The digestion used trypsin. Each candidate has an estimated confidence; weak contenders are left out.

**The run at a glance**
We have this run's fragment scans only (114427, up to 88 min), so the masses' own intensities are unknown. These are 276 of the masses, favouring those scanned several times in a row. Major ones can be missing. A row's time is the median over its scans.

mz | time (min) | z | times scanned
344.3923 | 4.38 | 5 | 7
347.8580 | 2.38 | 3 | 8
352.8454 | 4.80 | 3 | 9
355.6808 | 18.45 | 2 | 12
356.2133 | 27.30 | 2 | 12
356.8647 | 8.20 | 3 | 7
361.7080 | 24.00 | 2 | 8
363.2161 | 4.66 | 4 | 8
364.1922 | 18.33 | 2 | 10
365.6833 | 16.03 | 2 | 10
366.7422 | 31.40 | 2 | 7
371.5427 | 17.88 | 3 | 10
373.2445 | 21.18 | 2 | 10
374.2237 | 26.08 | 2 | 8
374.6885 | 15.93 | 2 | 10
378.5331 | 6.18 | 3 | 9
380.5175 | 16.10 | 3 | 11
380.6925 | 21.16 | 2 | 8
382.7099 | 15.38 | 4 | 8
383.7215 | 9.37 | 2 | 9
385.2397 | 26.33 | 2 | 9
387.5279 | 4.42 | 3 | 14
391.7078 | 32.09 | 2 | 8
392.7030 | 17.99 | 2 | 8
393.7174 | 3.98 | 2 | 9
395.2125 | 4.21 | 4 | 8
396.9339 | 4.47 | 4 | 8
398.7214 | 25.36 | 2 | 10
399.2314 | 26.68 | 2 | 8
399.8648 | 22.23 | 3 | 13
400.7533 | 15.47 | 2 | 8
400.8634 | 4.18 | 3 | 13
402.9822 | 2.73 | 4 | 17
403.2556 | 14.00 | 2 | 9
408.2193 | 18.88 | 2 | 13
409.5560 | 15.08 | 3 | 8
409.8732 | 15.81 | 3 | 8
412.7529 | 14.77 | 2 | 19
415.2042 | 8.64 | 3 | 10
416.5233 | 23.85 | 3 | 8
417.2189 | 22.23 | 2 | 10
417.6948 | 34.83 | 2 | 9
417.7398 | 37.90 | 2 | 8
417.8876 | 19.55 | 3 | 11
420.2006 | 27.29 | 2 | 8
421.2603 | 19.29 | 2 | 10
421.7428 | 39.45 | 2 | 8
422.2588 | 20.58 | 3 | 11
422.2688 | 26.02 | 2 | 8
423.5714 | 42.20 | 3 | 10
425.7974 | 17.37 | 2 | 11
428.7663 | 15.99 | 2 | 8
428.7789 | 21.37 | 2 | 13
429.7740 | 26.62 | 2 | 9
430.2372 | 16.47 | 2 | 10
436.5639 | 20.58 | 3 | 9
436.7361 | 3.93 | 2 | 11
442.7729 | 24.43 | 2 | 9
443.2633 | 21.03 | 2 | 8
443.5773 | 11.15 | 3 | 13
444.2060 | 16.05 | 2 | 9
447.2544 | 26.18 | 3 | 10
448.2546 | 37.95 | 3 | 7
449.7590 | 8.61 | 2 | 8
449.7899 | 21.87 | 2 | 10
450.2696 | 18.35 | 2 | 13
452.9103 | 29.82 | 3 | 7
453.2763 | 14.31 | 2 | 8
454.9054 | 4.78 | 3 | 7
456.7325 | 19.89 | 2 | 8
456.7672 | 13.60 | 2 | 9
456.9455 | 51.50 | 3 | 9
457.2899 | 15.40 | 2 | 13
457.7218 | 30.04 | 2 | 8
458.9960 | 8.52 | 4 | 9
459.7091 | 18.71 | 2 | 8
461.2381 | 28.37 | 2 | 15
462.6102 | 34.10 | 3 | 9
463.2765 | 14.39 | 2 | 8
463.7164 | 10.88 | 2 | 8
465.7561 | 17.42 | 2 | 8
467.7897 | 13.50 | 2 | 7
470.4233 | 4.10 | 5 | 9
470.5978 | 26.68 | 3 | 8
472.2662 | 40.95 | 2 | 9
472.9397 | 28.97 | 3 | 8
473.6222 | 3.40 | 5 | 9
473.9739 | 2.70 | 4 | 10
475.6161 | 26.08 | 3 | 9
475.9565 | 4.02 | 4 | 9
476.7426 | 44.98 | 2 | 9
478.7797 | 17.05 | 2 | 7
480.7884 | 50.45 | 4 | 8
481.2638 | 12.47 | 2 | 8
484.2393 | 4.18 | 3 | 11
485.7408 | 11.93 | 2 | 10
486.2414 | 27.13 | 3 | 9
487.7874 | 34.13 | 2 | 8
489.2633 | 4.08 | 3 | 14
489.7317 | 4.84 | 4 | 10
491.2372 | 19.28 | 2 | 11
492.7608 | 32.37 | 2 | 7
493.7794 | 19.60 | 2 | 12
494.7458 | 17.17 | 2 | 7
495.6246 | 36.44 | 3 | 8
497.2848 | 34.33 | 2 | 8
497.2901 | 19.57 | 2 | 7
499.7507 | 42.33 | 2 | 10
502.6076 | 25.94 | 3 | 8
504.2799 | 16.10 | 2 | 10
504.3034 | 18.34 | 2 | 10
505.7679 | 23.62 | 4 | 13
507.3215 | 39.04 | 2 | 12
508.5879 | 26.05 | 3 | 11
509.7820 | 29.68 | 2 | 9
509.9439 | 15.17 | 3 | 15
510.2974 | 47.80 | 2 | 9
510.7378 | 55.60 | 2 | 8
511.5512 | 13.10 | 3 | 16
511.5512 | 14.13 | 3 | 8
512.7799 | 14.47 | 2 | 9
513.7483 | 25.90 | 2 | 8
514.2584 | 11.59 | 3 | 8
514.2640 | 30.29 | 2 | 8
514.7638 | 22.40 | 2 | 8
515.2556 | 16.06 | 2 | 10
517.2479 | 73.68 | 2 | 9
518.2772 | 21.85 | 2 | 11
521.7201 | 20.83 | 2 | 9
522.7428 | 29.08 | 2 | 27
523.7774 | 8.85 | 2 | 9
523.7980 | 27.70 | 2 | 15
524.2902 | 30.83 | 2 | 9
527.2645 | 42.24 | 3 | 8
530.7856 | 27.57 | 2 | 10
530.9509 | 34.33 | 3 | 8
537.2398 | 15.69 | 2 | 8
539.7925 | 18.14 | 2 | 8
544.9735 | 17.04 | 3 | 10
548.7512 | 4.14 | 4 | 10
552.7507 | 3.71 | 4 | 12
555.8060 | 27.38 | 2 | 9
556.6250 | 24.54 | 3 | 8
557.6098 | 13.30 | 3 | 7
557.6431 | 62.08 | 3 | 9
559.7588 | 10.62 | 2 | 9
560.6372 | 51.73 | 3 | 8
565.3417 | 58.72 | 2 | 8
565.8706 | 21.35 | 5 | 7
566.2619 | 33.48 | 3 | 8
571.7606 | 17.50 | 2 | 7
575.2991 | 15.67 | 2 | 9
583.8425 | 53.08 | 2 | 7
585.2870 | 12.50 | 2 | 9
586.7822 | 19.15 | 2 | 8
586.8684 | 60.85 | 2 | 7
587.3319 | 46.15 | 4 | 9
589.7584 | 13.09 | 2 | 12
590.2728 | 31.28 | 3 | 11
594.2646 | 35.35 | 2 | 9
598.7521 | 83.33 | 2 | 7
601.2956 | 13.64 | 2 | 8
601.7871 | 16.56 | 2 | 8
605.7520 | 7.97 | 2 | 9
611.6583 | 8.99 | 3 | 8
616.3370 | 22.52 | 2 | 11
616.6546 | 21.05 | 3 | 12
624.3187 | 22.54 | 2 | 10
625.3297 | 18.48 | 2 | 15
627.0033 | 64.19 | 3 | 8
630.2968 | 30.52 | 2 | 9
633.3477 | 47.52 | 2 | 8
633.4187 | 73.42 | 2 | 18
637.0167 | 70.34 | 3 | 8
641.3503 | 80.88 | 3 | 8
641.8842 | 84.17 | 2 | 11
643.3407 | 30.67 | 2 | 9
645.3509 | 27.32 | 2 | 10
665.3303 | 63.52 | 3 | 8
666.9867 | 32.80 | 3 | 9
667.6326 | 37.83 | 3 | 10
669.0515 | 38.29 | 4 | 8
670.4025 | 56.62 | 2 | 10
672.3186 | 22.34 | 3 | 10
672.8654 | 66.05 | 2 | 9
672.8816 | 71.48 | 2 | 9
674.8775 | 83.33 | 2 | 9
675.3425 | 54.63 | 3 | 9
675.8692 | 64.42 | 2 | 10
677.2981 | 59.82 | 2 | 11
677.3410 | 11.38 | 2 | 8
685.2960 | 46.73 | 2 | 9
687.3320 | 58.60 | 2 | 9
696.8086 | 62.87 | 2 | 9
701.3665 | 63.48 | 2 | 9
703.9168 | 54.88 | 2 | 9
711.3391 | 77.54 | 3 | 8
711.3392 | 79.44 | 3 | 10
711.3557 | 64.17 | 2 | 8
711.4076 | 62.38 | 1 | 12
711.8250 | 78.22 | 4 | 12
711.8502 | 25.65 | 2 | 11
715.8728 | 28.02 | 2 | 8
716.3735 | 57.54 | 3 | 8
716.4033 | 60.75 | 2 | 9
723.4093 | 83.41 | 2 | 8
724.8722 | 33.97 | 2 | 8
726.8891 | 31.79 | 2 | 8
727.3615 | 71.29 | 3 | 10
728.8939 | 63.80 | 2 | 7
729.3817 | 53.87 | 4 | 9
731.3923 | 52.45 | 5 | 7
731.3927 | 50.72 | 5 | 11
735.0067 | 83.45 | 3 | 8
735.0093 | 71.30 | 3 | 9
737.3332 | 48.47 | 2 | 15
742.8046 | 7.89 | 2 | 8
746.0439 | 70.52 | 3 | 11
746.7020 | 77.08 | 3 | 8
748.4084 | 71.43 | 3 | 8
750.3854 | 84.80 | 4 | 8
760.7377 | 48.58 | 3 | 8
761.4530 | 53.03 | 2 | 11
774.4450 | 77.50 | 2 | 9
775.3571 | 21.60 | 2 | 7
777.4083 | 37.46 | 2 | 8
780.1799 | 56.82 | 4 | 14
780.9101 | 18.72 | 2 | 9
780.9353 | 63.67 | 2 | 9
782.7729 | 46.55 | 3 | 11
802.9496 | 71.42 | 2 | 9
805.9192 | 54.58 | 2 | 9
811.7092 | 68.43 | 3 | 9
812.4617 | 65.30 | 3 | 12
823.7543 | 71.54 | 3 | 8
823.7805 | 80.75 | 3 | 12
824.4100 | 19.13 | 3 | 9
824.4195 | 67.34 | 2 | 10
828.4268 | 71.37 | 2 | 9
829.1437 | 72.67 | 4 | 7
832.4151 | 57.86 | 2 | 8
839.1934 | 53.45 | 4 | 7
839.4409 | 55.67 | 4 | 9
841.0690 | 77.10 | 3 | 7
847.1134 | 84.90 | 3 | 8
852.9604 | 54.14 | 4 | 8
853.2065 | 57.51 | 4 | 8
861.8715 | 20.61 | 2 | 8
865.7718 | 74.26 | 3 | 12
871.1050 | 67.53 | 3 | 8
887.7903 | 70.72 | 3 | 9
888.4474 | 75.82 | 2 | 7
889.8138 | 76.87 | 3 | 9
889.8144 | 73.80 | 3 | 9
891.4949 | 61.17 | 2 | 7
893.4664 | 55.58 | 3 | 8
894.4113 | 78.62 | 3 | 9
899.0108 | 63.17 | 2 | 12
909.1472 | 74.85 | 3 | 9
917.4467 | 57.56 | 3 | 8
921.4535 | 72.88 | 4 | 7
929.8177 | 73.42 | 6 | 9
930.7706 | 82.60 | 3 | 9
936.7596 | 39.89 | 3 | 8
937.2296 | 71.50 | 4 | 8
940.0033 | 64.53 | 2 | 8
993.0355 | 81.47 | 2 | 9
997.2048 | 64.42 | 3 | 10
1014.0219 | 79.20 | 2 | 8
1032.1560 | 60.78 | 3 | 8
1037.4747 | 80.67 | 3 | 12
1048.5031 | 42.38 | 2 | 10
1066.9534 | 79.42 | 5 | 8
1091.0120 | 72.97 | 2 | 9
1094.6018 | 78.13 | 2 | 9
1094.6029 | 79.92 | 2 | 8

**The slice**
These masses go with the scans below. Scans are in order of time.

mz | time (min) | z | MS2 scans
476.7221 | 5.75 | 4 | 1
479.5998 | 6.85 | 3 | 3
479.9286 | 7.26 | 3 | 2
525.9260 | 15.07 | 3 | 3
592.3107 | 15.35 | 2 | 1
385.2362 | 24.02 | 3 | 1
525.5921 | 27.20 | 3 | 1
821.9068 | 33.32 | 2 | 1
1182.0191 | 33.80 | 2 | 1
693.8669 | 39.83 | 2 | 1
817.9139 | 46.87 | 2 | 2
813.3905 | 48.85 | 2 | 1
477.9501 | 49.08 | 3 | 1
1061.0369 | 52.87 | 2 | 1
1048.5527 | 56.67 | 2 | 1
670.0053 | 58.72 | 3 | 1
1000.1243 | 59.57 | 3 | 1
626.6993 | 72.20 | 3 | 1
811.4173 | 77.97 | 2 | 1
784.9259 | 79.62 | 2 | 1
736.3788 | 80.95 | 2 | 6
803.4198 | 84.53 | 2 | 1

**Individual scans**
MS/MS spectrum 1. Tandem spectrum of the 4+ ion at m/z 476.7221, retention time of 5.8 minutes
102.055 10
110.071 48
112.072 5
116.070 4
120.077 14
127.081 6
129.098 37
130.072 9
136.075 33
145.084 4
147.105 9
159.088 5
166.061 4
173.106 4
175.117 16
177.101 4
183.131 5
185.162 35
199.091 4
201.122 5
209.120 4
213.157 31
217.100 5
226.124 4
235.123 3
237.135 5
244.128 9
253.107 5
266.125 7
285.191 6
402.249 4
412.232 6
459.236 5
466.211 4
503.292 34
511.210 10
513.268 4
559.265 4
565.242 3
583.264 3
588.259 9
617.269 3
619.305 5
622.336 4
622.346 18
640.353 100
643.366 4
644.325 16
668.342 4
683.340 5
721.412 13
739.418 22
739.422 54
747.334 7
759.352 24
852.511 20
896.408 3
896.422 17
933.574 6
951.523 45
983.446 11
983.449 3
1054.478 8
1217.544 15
Peptide matches:
1. TDKNEVYASHDGGAHFR (99%)
Annotated peaks:
y1	175.117
y6	644.325
y7	759.352
y8	896.408
y9	983.446
y10	1054.478
y11	1217.544
b5	588.259
internal GAH	266.125
immonium E	102.055
immonium H	110.071
immonium Y	136.075

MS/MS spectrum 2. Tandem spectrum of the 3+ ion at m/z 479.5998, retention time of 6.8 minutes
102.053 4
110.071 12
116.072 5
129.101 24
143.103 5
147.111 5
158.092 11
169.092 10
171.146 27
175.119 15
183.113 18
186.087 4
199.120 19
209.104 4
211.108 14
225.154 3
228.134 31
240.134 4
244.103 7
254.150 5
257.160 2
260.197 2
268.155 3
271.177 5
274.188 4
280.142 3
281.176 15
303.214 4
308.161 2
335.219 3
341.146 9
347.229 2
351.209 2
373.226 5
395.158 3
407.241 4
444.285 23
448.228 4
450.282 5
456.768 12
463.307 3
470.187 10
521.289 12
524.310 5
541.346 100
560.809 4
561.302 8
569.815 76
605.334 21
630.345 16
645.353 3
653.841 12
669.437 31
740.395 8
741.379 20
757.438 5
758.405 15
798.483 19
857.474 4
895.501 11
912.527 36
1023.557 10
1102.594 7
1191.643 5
Peptide matches:
1. LNAPENEKPAVVR (99%)
Annotated peaks:
y1	175.119
y2	274.188
y5	541.346
y5²⁺	271.177
y6	669.437
y7	798.483
y8	912.527
y8²⁺	456.768
y9²⁺	521.289
y10²⁺	569.815
y11²⁺	605.334
b2	228.134
y1-NH3	158.092
y2-NH3	257.160
y8-NH3	895.501
y9-H2O	1023.557
y10-H2O²⁺	560.809
y10-NH3²⁺	561.302
y11-H2O	1191.643
y12-NH3²⁺	653.841
b2-NH3	211.108
internal NA	186.087
internal PEN	341.146
internal PENE	470.187

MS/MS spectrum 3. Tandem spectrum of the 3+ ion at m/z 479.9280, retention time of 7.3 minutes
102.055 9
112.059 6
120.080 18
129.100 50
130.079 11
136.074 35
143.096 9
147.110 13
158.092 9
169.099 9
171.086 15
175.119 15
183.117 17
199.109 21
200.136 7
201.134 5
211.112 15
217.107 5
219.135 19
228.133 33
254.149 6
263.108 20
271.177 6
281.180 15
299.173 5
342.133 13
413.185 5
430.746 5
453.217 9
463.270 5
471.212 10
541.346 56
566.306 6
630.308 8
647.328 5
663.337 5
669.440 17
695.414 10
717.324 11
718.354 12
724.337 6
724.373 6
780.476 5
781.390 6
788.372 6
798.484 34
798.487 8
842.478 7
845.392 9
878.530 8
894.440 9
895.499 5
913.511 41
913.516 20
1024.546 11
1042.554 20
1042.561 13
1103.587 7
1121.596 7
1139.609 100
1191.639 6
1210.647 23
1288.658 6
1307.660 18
Relative to scan 2, this peptide measures about 0.98 Da heavier. The peaks in common include scan 2's b2, y1, y5, y5²⁺, y6 and y7. Moved by the same mass: scan 2's y8 to 913.511.
Peptide matches:
1. LNAPEN[Deamidated]EKPAVVR (99%)
Annotated peaks:
y1	175.119
y5	541.346
y5²⁺	271.177
y6	669.440
y7	798.484
y8	913.511
y9	1042.554
y10	1139.609
y11	1210.647
b2	228.133
b3	299.173
y1-NH3	158.092
y7-H2O	780.476
y8-H2O	895.499
y9-H2O	1024.546
y10-H2O	1121.596
y12-NH3	1307.660
internal AP	169.099
internal PEN[Deamidated]	342.133
immonium E	102.055

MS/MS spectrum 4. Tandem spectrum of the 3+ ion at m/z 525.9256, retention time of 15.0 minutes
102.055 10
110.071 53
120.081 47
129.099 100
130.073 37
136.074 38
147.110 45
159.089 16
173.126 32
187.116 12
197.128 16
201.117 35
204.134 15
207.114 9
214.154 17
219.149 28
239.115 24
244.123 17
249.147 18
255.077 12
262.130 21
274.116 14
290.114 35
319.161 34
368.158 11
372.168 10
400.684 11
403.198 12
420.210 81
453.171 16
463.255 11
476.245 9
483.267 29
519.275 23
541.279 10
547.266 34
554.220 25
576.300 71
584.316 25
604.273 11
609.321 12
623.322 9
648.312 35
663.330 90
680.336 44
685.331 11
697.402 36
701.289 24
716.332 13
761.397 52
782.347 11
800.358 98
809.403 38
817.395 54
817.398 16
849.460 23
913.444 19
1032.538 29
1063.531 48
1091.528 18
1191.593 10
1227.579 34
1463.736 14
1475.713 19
Peptide matches:
1. VFTHEADLSGVTGDK (99%)
Annotated peaks:
y1	147.110
y3	319.161
y4	420.210
y5	519.275
y6	576.300
y7	663.330
y11	1091.528
b6	685.331
b7	800.358
b7²⁺	400.684
b8	913.444
b7-H2O	782.347
a2	219.149
internal THE	368.158
internal HEAD	453.171
immonium E	102.055
immonium H	110.071
immonium F	120.081

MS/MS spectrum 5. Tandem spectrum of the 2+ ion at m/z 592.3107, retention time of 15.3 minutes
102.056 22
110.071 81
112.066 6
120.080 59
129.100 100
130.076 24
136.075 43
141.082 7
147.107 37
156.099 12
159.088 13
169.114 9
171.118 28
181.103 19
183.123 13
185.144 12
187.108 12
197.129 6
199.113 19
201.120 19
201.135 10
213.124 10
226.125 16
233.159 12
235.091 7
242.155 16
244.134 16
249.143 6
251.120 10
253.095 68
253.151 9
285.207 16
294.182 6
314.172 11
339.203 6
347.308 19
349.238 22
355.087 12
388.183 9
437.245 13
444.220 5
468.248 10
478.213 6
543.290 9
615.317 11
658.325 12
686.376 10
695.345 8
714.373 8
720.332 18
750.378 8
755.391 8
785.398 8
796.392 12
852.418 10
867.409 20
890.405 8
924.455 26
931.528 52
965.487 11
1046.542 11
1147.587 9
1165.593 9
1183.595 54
Peptide matches:
1. HDPQLEFVAK (60%)
Annotated peaks:
y8	931.528
y9	1046.542
b2	253.095
b4	478.213
b6	720.332
b7	867.409
y2-NH3	201.120
internal PQL	339.203
internal PQLE	468.248
internal PQLEF	615.317
immonium E	102.056
immonium H	110.071
immonium F	120.080

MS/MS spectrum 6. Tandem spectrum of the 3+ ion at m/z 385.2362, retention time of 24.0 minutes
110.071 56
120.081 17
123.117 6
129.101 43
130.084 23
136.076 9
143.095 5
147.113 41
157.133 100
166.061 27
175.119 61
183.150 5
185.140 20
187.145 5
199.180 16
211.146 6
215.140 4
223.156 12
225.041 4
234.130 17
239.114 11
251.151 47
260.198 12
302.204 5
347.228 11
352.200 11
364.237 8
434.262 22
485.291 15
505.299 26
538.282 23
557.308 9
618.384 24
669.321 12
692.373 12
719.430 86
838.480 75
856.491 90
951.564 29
Peptide matches:
1. ALIHTLASSLK (98%)
Annotated peaks:
y1	147.113
y2	260.198
y3	347.228
y4	434.262
y5	505.299
y6	618.384
y7	719.430
y8	856.491
y9²⁺	485.291
y1-H2O	129.101
y1-NH3	130.084
y8-H2O	838.480
y9-H2O	951.564
a2	157.133
internal TL-CO	187.145
internal TL	215.140
internal IH-CO	223.156
internal HT	239.114
internal IH	251.151
internal IHT	352.200
internal LIH	364.237
immonium H	110.071

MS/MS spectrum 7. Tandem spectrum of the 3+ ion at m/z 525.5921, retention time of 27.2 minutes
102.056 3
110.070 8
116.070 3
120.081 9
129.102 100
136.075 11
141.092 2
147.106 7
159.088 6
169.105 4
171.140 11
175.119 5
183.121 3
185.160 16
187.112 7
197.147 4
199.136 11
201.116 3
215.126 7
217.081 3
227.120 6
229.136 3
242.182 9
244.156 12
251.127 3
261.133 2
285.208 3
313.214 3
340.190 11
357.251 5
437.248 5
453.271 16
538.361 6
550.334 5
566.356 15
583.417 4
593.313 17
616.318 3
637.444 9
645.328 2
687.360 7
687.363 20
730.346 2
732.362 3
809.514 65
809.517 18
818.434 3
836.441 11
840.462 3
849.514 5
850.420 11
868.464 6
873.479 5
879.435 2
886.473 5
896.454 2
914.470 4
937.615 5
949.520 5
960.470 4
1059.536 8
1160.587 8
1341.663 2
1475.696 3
Peptide matches:
1. VDEATGEWHIVYR (90%)
Annotated peaks:
y1	175.119
y3	437.248
y4	550.334
y6	873.479
y8	1059.536
y9	1160.587
y10²⁺	616.318
y12	1475.696
immonium E	102.056
immonium H	110.070
immonium Y	136.075

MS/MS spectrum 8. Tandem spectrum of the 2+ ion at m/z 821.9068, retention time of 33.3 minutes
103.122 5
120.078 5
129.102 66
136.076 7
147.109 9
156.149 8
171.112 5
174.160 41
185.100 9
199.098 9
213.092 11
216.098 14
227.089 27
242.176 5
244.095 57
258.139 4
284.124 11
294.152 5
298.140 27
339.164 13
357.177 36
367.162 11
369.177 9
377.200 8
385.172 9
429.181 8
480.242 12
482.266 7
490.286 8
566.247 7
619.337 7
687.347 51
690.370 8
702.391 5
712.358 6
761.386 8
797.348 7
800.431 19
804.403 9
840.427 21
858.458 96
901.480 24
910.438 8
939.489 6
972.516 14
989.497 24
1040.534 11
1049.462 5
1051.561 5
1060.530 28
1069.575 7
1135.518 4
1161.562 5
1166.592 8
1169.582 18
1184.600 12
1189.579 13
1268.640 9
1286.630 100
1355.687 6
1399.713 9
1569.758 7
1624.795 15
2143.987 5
Peptide matches:
1. QDLPEAMPAAEITEK (99%)
Annotated peaks:
y3	377.200
y4	490.286
y5	619.337
y6	690.370
y8	858.458
y9	989.497
y10	1060.530
y11	1189.579
y12	1286.630
y13	1399.713
b2	244.095
b3	357.177
y1-H2O	129.102
b3-H2O	339.164
b5-NH3	566.247
b11-H2O	1135.518
a2	216.098
internal PEA	298.140
internal PAAE	369.177
internal PEAM	429.181

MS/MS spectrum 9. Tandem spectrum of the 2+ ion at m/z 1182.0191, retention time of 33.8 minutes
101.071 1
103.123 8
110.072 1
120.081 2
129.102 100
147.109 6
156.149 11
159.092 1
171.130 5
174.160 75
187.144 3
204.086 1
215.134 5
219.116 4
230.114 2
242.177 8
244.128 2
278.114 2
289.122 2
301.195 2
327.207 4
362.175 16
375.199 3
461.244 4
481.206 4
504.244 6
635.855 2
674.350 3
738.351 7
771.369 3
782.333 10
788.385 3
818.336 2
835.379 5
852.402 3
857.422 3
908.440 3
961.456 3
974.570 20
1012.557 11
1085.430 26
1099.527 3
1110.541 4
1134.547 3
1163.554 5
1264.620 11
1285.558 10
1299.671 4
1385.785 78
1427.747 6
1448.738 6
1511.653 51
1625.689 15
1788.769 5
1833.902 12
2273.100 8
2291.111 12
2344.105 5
Peptide matches: unknown

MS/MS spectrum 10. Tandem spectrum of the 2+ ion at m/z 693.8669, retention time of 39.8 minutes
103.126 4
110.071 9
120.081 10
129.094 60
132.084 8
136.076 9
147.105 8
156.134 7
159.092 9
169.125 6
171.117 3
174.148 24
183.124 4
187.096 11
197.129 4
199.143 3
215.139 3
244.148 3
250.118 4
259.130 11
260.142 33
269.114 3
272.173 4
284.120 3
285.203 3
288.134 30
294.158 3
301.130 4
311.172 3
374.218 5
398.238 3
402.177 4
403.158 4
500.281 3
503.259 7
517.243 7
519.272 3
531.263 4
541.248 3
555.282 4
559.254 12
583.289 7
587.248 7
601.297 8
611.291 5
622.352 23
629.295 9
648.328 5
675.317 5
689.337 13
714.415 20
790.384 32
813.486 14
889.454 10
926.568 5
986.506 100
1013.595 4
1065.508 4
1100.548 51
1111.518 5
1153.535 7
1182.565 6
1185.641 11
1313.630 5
Peptide matches: no confident match

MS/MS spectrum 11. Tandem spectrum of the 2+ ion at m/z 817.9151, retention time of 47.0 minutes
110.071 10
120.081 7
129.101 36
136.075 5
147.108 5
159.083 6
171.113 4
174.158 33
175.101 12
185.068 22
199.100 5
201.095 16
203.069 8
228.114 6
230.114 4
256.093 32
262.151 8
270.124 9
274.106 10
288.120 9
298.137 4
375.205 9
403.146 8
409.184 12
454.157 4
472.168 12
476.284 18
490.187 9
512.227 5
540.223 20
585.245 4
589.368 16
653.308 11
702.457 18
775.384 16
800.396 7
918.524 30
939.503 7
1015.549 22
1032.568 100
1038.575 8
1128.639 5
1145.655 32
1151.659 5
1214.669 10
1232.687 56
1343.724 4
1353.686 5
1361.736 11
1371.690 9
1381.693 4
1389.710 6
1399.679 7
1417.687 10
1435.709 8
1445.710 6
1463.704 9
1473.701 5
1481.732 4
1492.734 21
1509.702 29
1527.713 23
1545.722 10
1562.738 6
Peptide matches:
1. DSAESINTDIITLSR (99%)
Annotated peaks:
y2	262.151
y4	476.284
y5	589.368
y6	702.457
y8	918.524
y9	1032.568
y10	1145.655
y11	1232.687
y12	1361.736
b2	203.069
b3	274.106
b4	403.146
b5	490.187
y9-NH3	1015.549
y10-NH3	1128.639
y11-H2O	1214.669
y12-H2O	1343.724
b3-H2O	256.093
b5-H2O	472.168
b6-H2O	585.245
internal SAE	288.120

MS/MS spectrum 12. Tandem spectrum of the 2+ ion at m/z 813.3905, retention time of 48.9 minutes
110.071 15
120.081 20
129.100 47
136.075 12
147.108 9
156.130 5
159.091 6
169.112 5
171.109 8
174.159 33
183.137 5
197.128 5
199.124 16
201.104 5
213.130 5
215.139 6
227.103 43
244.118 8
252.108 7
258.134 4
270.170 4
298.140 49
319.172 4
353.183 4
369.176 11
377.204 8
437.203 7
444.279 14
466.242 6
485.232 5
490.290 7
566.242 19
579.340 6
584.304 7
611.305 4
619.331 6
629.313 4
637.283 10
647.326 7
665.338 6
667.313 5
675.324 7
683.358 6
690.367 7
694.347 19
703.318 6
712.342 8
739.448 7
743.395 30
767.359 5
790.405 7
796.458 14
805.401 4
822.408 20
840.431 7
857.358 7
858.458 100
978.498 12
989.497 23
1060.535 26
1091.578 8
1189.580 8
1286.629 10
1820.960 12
Compared with scan 8, the neutral mass is about 17.03 Da lighter. The peaks in common include scan 8's y4, y5, y6, y8, y9, y10, y11 and y12.
Peptide matches:
1. [Gln->pyro-Glu]-QDLPEAMPAAEITEK (99%)
Annotated peaks:
y3	377.204
y4	490.290
y5	619.331
y6	690.367
y8	858.458
y9	989.497
y10	1060.535
y11	1189.580
y12	1286.629
b4	437.203
b5	566.242
b6	637.283
y7-H2O	743.395
internal PEA	298.140
internal PAAE	369.176

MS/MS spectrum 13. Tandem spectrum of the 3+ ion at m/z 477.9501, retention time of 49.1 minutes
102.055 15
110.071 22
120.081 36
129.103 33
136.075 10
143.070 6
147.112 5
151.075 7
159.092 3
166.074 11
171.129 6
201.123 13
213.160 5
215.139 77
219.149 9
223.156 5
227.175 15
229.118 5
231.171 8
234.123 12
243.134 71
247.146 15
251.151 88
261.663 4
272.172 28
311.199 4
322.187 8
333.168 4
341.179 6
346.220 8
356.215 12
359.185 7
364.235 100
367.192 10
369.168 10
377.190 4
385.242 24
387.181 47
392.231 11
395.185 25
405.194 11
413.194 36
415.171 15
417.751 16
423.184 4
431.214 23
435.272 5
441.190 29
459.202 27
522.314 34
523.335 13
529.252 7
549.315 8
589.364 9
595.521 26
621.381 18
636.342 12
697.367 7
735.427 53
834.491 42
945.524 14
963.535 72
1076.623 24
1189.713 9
Peptide matches:
1. LELLEVNVHLPR (99%)
Annotated peaks:
y2	272.172
y4	522.314
y4²⁺	261.663
y5	621.381
y5²⁺	311.199
y6	735.427
y7	834.491
y7²⁺	417.751
y8	963.535
y9	1076.623
y10	1189.713
b2	243.134
b3	356.215
y8-H2O	945.524
a2	215.139
immonium E	102.055
immonium H	110.071

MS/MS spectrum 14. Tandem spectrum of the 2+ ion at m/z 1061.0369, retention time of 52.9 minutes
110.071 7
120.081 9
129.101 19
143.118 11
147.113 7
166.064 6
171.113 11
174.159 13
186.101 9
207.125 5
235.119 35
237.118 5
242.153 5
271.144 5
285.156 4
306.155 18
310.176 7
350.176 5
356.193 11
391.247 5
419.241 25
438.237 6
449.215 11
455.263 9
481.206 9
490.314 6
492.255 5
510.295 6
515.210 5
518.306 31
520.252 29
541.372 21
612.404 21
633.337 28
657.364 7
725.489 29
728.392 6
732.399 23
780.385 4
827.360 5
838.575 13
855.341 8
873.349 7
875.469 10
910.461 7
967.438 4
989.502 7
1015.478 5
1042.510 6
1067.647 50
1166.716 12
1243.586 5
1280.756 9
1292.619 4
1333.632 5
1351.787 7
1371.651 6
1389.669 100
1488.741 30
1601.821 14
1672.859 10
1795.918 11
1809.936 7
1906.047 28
Peptide matches:
1. VDPHAIVPSNTDFAFSLYK (99%)
Annotated peaks:
y1	147.113
y2	310.176
y4	510.295
y5	657.364
y6	728.392
y7	875.469
y11	1292.619
y12	1389.669
y13	1488.741
y14	1601.821
y15	1672.859
y16	1809.936
b4	449.215
b5	520.252
b6	633.337
b7	732.399
y1-H2O	129.101
y12-H2O	1371.651
a5	492.255
internal PHA	306.155
internal PHAI	419.241
internal DFAF	481.206
internal PSNTD	515.210
internal PHAIV	518.306
immonium H	110.071
immonium F	120.081

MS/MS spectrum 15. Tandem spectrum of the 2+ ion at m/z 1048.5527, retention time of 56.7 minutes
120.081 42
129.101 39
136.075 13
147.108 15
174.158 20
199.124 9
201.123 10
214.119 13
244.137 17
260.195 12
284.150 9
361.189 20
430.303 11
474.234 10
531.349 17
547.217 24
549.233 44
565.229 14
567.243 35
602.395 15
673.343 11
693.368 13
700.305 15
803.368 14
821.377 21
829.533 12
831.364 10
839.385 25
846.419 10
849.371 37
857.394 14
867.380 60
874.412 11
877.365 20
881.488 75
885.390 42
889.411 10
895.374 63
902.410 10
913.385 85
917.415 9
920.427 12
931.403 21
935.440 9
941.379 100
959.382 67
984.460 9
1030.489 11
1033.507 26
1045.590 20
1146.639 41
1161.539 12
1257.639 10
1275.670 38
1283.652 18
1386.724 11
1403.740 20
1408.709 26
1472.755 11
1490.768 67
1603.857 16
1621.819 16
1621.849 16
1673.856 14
Peptide matches:
1. NVFLPLFEVTQNPQSHPK via the M+1 peak (30%)
Annotated peaks:
y6	693.368
y14	1621.819
b2	214.119
b3	361.189
y1-H2O	129.101
immonium F	120.081

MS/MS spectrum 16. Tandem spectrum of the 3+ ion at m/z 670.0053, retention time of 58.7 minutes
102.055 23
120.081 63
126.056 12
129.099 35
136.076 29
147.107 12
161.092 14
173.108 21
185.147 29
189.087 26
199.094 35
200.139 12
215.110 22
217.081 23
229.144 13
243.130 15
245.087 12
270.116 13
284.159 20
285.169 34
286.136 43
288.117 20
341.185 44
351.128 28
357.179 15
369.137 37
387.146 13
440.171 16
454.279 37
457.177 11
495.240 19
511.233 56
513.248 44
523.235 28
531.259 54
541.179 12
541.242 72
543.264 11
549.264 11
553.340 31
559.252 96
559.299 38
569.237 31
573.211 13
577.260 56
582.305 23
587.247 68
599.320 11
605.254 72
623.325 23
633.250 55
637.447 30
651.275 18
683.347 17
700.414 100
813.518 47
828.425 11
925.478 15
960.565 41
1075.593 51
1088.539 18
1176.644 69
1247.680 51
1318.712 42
Peptide matches:
1. ESSTADVAATDFIFVIGHK (99%)
Annotated peaks:
y4	454.279
y5	553.340
y6	700.414
y8	960.565
y9	1075.593
y10	1176.644
y11	1247.680
y12	1318.712
b2	217.081
b4-H2O	387.146
b6-H2O	573.211
a1	102.055
a2	189.087
internal TAD	288.117
internal ADVA	357.179
immonium F	120.081

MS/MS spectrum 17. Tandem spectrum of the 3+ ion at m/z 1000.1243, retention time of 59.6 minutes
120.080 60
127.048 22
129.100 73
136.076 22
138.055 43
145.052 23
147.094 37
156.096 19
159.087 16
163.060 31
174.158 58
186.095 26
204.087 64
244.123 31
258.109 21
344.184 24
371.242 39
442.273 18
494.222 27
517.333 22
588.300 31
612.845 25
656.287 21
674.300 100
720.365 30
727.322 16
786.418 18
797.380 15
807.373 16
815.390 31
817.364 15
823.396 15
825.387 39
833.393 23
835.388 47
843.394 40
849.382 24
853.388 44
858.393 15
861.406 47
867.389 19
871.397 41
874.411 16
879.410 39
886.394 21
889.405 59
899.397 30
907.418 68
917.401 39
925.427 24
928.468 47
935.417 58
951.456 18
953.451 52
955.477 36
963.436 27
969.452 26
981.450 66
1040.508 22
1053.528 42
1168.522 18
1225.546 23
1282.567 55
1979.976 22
Peptide matches:
1. GLGNQEQELALDFGNEGGDFADDYAPVR via the M+1 peak (90%)
Annotated peaks:
y3	371.242
y4	442.273
y6	720.365
y7	835.388
y10	1168.522
y11	1225.546
y12	1282.567
b9	969.452
b10	1040.508
y8-NH3	889.405
b9-H2O	951.456
immonium F	120.080
immonium Y	136.076

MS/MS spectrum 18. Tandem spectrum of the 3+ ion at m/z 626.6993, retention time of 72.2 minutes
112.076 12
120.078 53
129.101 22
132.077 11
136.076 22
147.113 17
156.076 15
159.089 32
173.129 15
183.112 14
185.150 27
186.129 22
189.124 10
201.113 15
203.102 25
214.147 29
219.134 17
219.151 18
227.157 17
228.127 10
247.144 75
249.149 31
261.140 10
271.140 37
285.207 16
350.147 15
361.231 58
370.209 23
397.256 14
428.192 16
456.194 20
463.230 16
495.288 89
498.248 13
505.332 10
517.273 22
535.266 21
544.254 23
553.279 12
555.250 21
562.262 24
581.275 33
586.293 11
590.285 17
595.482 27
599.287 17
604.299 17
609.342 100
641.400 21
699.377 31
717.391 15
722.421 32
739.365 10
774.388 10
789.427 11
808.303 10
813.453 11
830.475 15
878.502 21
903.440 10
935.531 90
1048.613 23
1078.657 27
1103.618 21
Peptide matches:
1. NK[Formyl]VFSILLGGVIPDHLK (55%)
2. [Formyl]-NKVFSILLGGVIPDHLK (15%)
These differ only in where the modification sits.
Annotated peaks for the leading candidate:
y1	147.113
y3	397.256
y5	609.342
y6	722.421
y8	878.502
y9	935.531
y10	1048.613
b2	271.140
b2²⁺	136.076
b3	370.209
b4	517.273
b6	717.391
b7	830.475
y1-H2O	129.101
b5-H2O	586.293
b6-H2O	699.377
b7-NH3	813.453
internal PDH	350.147
internal IPDH	463.230
immonium F	120.078

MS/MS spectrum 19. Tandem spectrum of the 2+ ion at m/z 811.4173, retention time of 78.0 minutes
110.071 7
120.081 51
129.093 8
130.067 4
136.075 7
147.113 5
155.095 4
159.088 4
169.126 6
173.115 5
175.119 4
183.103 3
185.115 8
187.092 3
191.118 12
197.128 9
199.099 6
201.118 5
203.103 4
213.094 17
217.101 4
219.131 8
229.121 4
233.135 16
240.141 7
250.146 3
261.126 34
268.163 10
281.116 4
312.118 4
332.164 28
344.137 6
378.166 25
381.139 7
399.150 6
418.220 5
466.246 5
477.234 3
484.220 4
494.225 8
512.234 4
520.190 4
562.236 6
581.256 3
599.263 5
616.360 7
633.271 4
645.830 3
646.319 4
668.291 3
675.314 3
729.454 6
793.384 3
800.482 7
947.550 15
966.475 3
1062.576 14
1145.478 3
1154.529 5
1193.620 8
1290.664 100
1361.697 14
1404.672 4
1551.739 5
Peptide matches:
1. M[Oxidation]LAPMDFAIVVGWR (99%)
Annotated peaks:
y1	175.119
y3	418.220
y5	616.360
y6	729.454
y7	800.482
y8	947.550
y9	1062.576
y10	1193.620
y11	1290.664
y11²⁺	645.830
y12	1361.697
b2	261.126
b3	332.164
b2-CH4SO	197.128
a2	233.135
internal PMDFA	562.236
internal PMDFAI	675.314
immonium F	120.081

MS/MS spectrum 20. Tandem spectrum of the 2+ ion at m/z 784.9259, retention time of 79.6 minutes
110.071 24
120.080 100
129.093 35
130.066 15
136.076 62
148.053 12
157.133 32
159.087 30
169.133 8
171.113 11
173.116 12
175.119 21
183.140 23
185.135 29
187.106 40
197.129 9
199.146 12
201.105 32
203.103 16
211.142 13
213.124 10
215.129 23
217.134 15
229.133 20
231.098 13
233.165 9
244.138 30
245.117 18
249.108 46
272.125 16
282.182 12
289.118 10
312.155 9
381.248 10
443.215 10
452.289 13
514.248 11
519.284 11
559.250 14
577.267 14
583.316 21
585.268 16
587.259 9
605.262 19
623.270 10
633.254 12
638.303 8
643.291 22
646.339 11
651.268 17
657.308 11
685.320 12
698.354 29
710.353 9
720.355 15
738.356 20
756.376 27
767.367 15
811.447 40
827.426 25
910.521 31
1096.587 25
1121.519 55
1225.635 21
Peptide matches:
1. DVGAKWVILGHSER via the M+2 peak (99%)
Annotated peaks:
y1	175.119
y5	585.268
y6	698.354
y7	811.447
y8	910.521
y9	1096.587
b3	272.125
a2	187.106
immonium H	110.071

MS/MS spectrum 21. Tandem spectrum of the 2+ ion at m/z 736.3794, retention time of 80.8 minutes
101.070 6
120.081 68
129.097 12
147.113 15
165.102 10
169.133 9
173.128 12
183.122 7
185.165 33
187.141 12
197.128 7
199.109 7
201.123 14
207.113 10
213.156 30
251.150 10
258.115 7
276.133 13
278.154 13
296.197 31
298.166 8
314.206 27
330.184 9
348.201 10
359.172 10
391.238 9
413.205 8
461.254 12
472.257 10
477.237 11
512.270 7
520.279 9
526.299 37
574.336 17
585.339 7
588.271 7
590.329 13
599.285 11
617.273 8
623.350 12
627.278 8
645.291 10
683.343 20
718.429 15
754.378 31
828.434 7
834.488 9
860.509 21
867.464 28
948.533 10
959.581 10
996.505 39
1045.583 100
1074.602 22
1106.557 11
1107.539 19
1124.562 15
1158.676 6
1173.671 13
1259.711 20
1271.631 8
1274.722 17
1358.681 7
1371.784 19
Peptide matches:
1. LSFQELAYEIMK (99%)
Annotated peaks:
y1	147.113
y2	278.154
y3	391.238
y4	520.279
y5	683.343
y6	754.378
y7	867.464
y8	996.505
y9	1124.562
y10	1271.631
b2	201.123
y9-H2O	1106.557
y9-NH3	1107.539
b3-H2O	330.184
b5-NH3	588.271
a2	173.128
internal ELAY	477.237
immonium Q	101.070
immonium F	120.081

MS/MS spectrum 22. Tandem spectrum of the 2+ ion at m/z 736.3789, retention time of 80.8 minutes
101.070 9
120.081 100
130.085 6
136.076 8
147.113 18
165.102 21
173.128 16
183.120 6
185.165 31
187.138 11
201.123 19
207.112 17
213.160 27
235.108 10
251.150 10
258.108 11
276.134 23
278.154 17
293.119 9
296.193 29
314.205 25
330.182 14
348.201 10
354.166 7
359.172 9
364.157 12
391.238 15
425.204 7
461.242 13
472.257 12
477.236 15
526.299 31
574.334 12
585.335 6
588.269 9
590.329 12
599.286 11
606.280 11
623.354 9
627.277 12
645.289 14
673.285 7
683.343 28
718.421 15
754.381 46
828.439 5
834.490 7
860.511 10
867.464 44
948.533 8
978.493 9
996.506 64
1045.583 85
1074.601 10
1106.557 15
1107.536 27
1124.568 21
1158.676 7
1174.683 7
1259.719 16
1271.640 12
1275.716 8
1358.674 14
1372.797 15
The same precursor as scan 21 and at about the same time. Shared peaks include that scan's y2, y3, y5, y6, y7, y8, y9 and y10.
Peptide matches:
1. LSFQELAYEIMK (99%)
Annotated peaks:
y1	147.113
y2	278.154
y3	391.238
y5	683.343
y6	754.381
y7	867.464
y8	996.506
y9	1124.568
y10	1271.640
y11	1358.674
b2	201.123
y1-NH3	130.085
y8-H2O	978.493
y9-H2O	1106.557
y9-NH3	1107.536
b3-H2O	330.182
b5-NH3	588.269
a2	173.128
internal SF-CO	207.112
internal SF	235.108
internal QE	258.108
internal FQ	276.134
internal ELAY	477.236
immonium Q	101.070
immonium F	120.081
immonium Y	136.076

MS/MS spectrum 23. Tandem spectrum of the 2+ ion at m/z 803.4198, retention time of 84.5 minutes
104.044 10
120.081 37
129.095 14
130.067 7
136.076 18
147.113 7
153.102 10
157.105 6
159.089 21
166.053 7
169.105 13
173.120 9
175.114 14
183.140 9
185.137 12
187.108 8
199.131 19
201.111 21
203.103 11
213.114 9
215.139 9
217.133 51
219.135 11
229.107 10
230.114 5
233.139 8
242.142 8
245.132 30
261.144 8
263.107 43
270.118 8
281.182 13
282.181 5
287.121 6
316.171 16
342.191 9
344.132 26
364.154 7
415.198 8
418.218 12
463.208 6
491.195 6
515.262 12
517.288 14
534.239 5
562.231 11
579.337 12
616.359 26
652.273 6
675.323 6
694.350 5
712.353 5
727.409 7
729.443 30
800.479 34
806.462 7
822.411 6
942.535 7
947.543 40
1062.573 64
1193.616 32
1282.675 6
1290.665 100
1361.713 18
Against scan 19, this peptide measures about 15.99 Da lighter. The peaks in common include scan 19's y5, y6, y7, y8, y9, y10, y11 and y12. Shifted by that mass: scan 19's b2 to 245.132, b3 to 316.171.
Peptide matches:
1. MLAPMDFAIVVGWR (99%)
Annotated peaks:
y3	418.218
y4	517.288
y5	616.359
y6	729.443
y7	800.479
y8	947.543
y9	1062.573
y10	1193.616
y11	1290.665
y12	1361.713
b2	245.132
b3	316.171
internal LAP	282.181
internal PMDF	491.195
internal PMDFA	562.231
internal PMDFAI	675.323
immonium F	120.081

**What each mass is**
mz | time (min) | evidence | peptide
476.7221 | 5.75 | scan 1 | TDKNEVYASHDGGAHFR
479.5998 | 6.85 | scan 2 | LNAPENEKPAVVR
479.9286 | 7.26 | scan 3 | LNAPEN[Deamidated]EKPAVVR
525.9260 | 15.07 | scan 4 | VFTHEADLSGVTGDK
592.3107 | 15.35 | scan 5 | HDPQLEFVAK (uncertain)
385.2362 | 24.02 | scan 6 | ALIHTLASSLK
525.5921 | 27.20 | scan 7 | VDEATGEWHIVYR
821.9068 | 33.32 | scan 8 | QDLPEAMPAAEITEK
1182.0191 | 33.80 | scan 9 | unlabelled
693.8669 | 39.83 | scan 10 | unlabelled
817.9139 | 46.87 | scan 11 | DSAESINTDIITLSR
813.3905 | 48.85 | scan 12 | [Gln->pyro-Glu]-QDLPEAMPAAEITEK
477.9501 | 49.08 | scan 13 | LELLEVNVHLPR
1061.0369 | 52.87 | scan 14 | VDPHAIVPSNTDFAFSLYK
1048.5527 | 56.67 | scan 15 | NVFLPLFEVTQNPQSHPK via the M+1 peak (only a guess)
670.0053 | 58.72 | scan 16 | ESSTADVAATDFIFVIGHK
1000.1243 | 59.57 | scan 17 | GLGNQEQELALDFGNEGGDFADDYAPVR via the M+1 peak
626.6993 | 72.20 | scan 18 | NK[Formyl]VFSILLGGVIPDHLK (uncertain)
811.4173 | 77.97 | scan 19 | M[Oxidation]LAPMDFAIVVGWR
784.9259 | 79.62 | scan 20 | DVGAKWVILGHSER via the M+2 peak
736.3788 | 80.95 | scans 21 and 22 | LSFQELAYEIMK
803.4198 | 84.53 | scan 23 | MLAPMDFAIVVGWR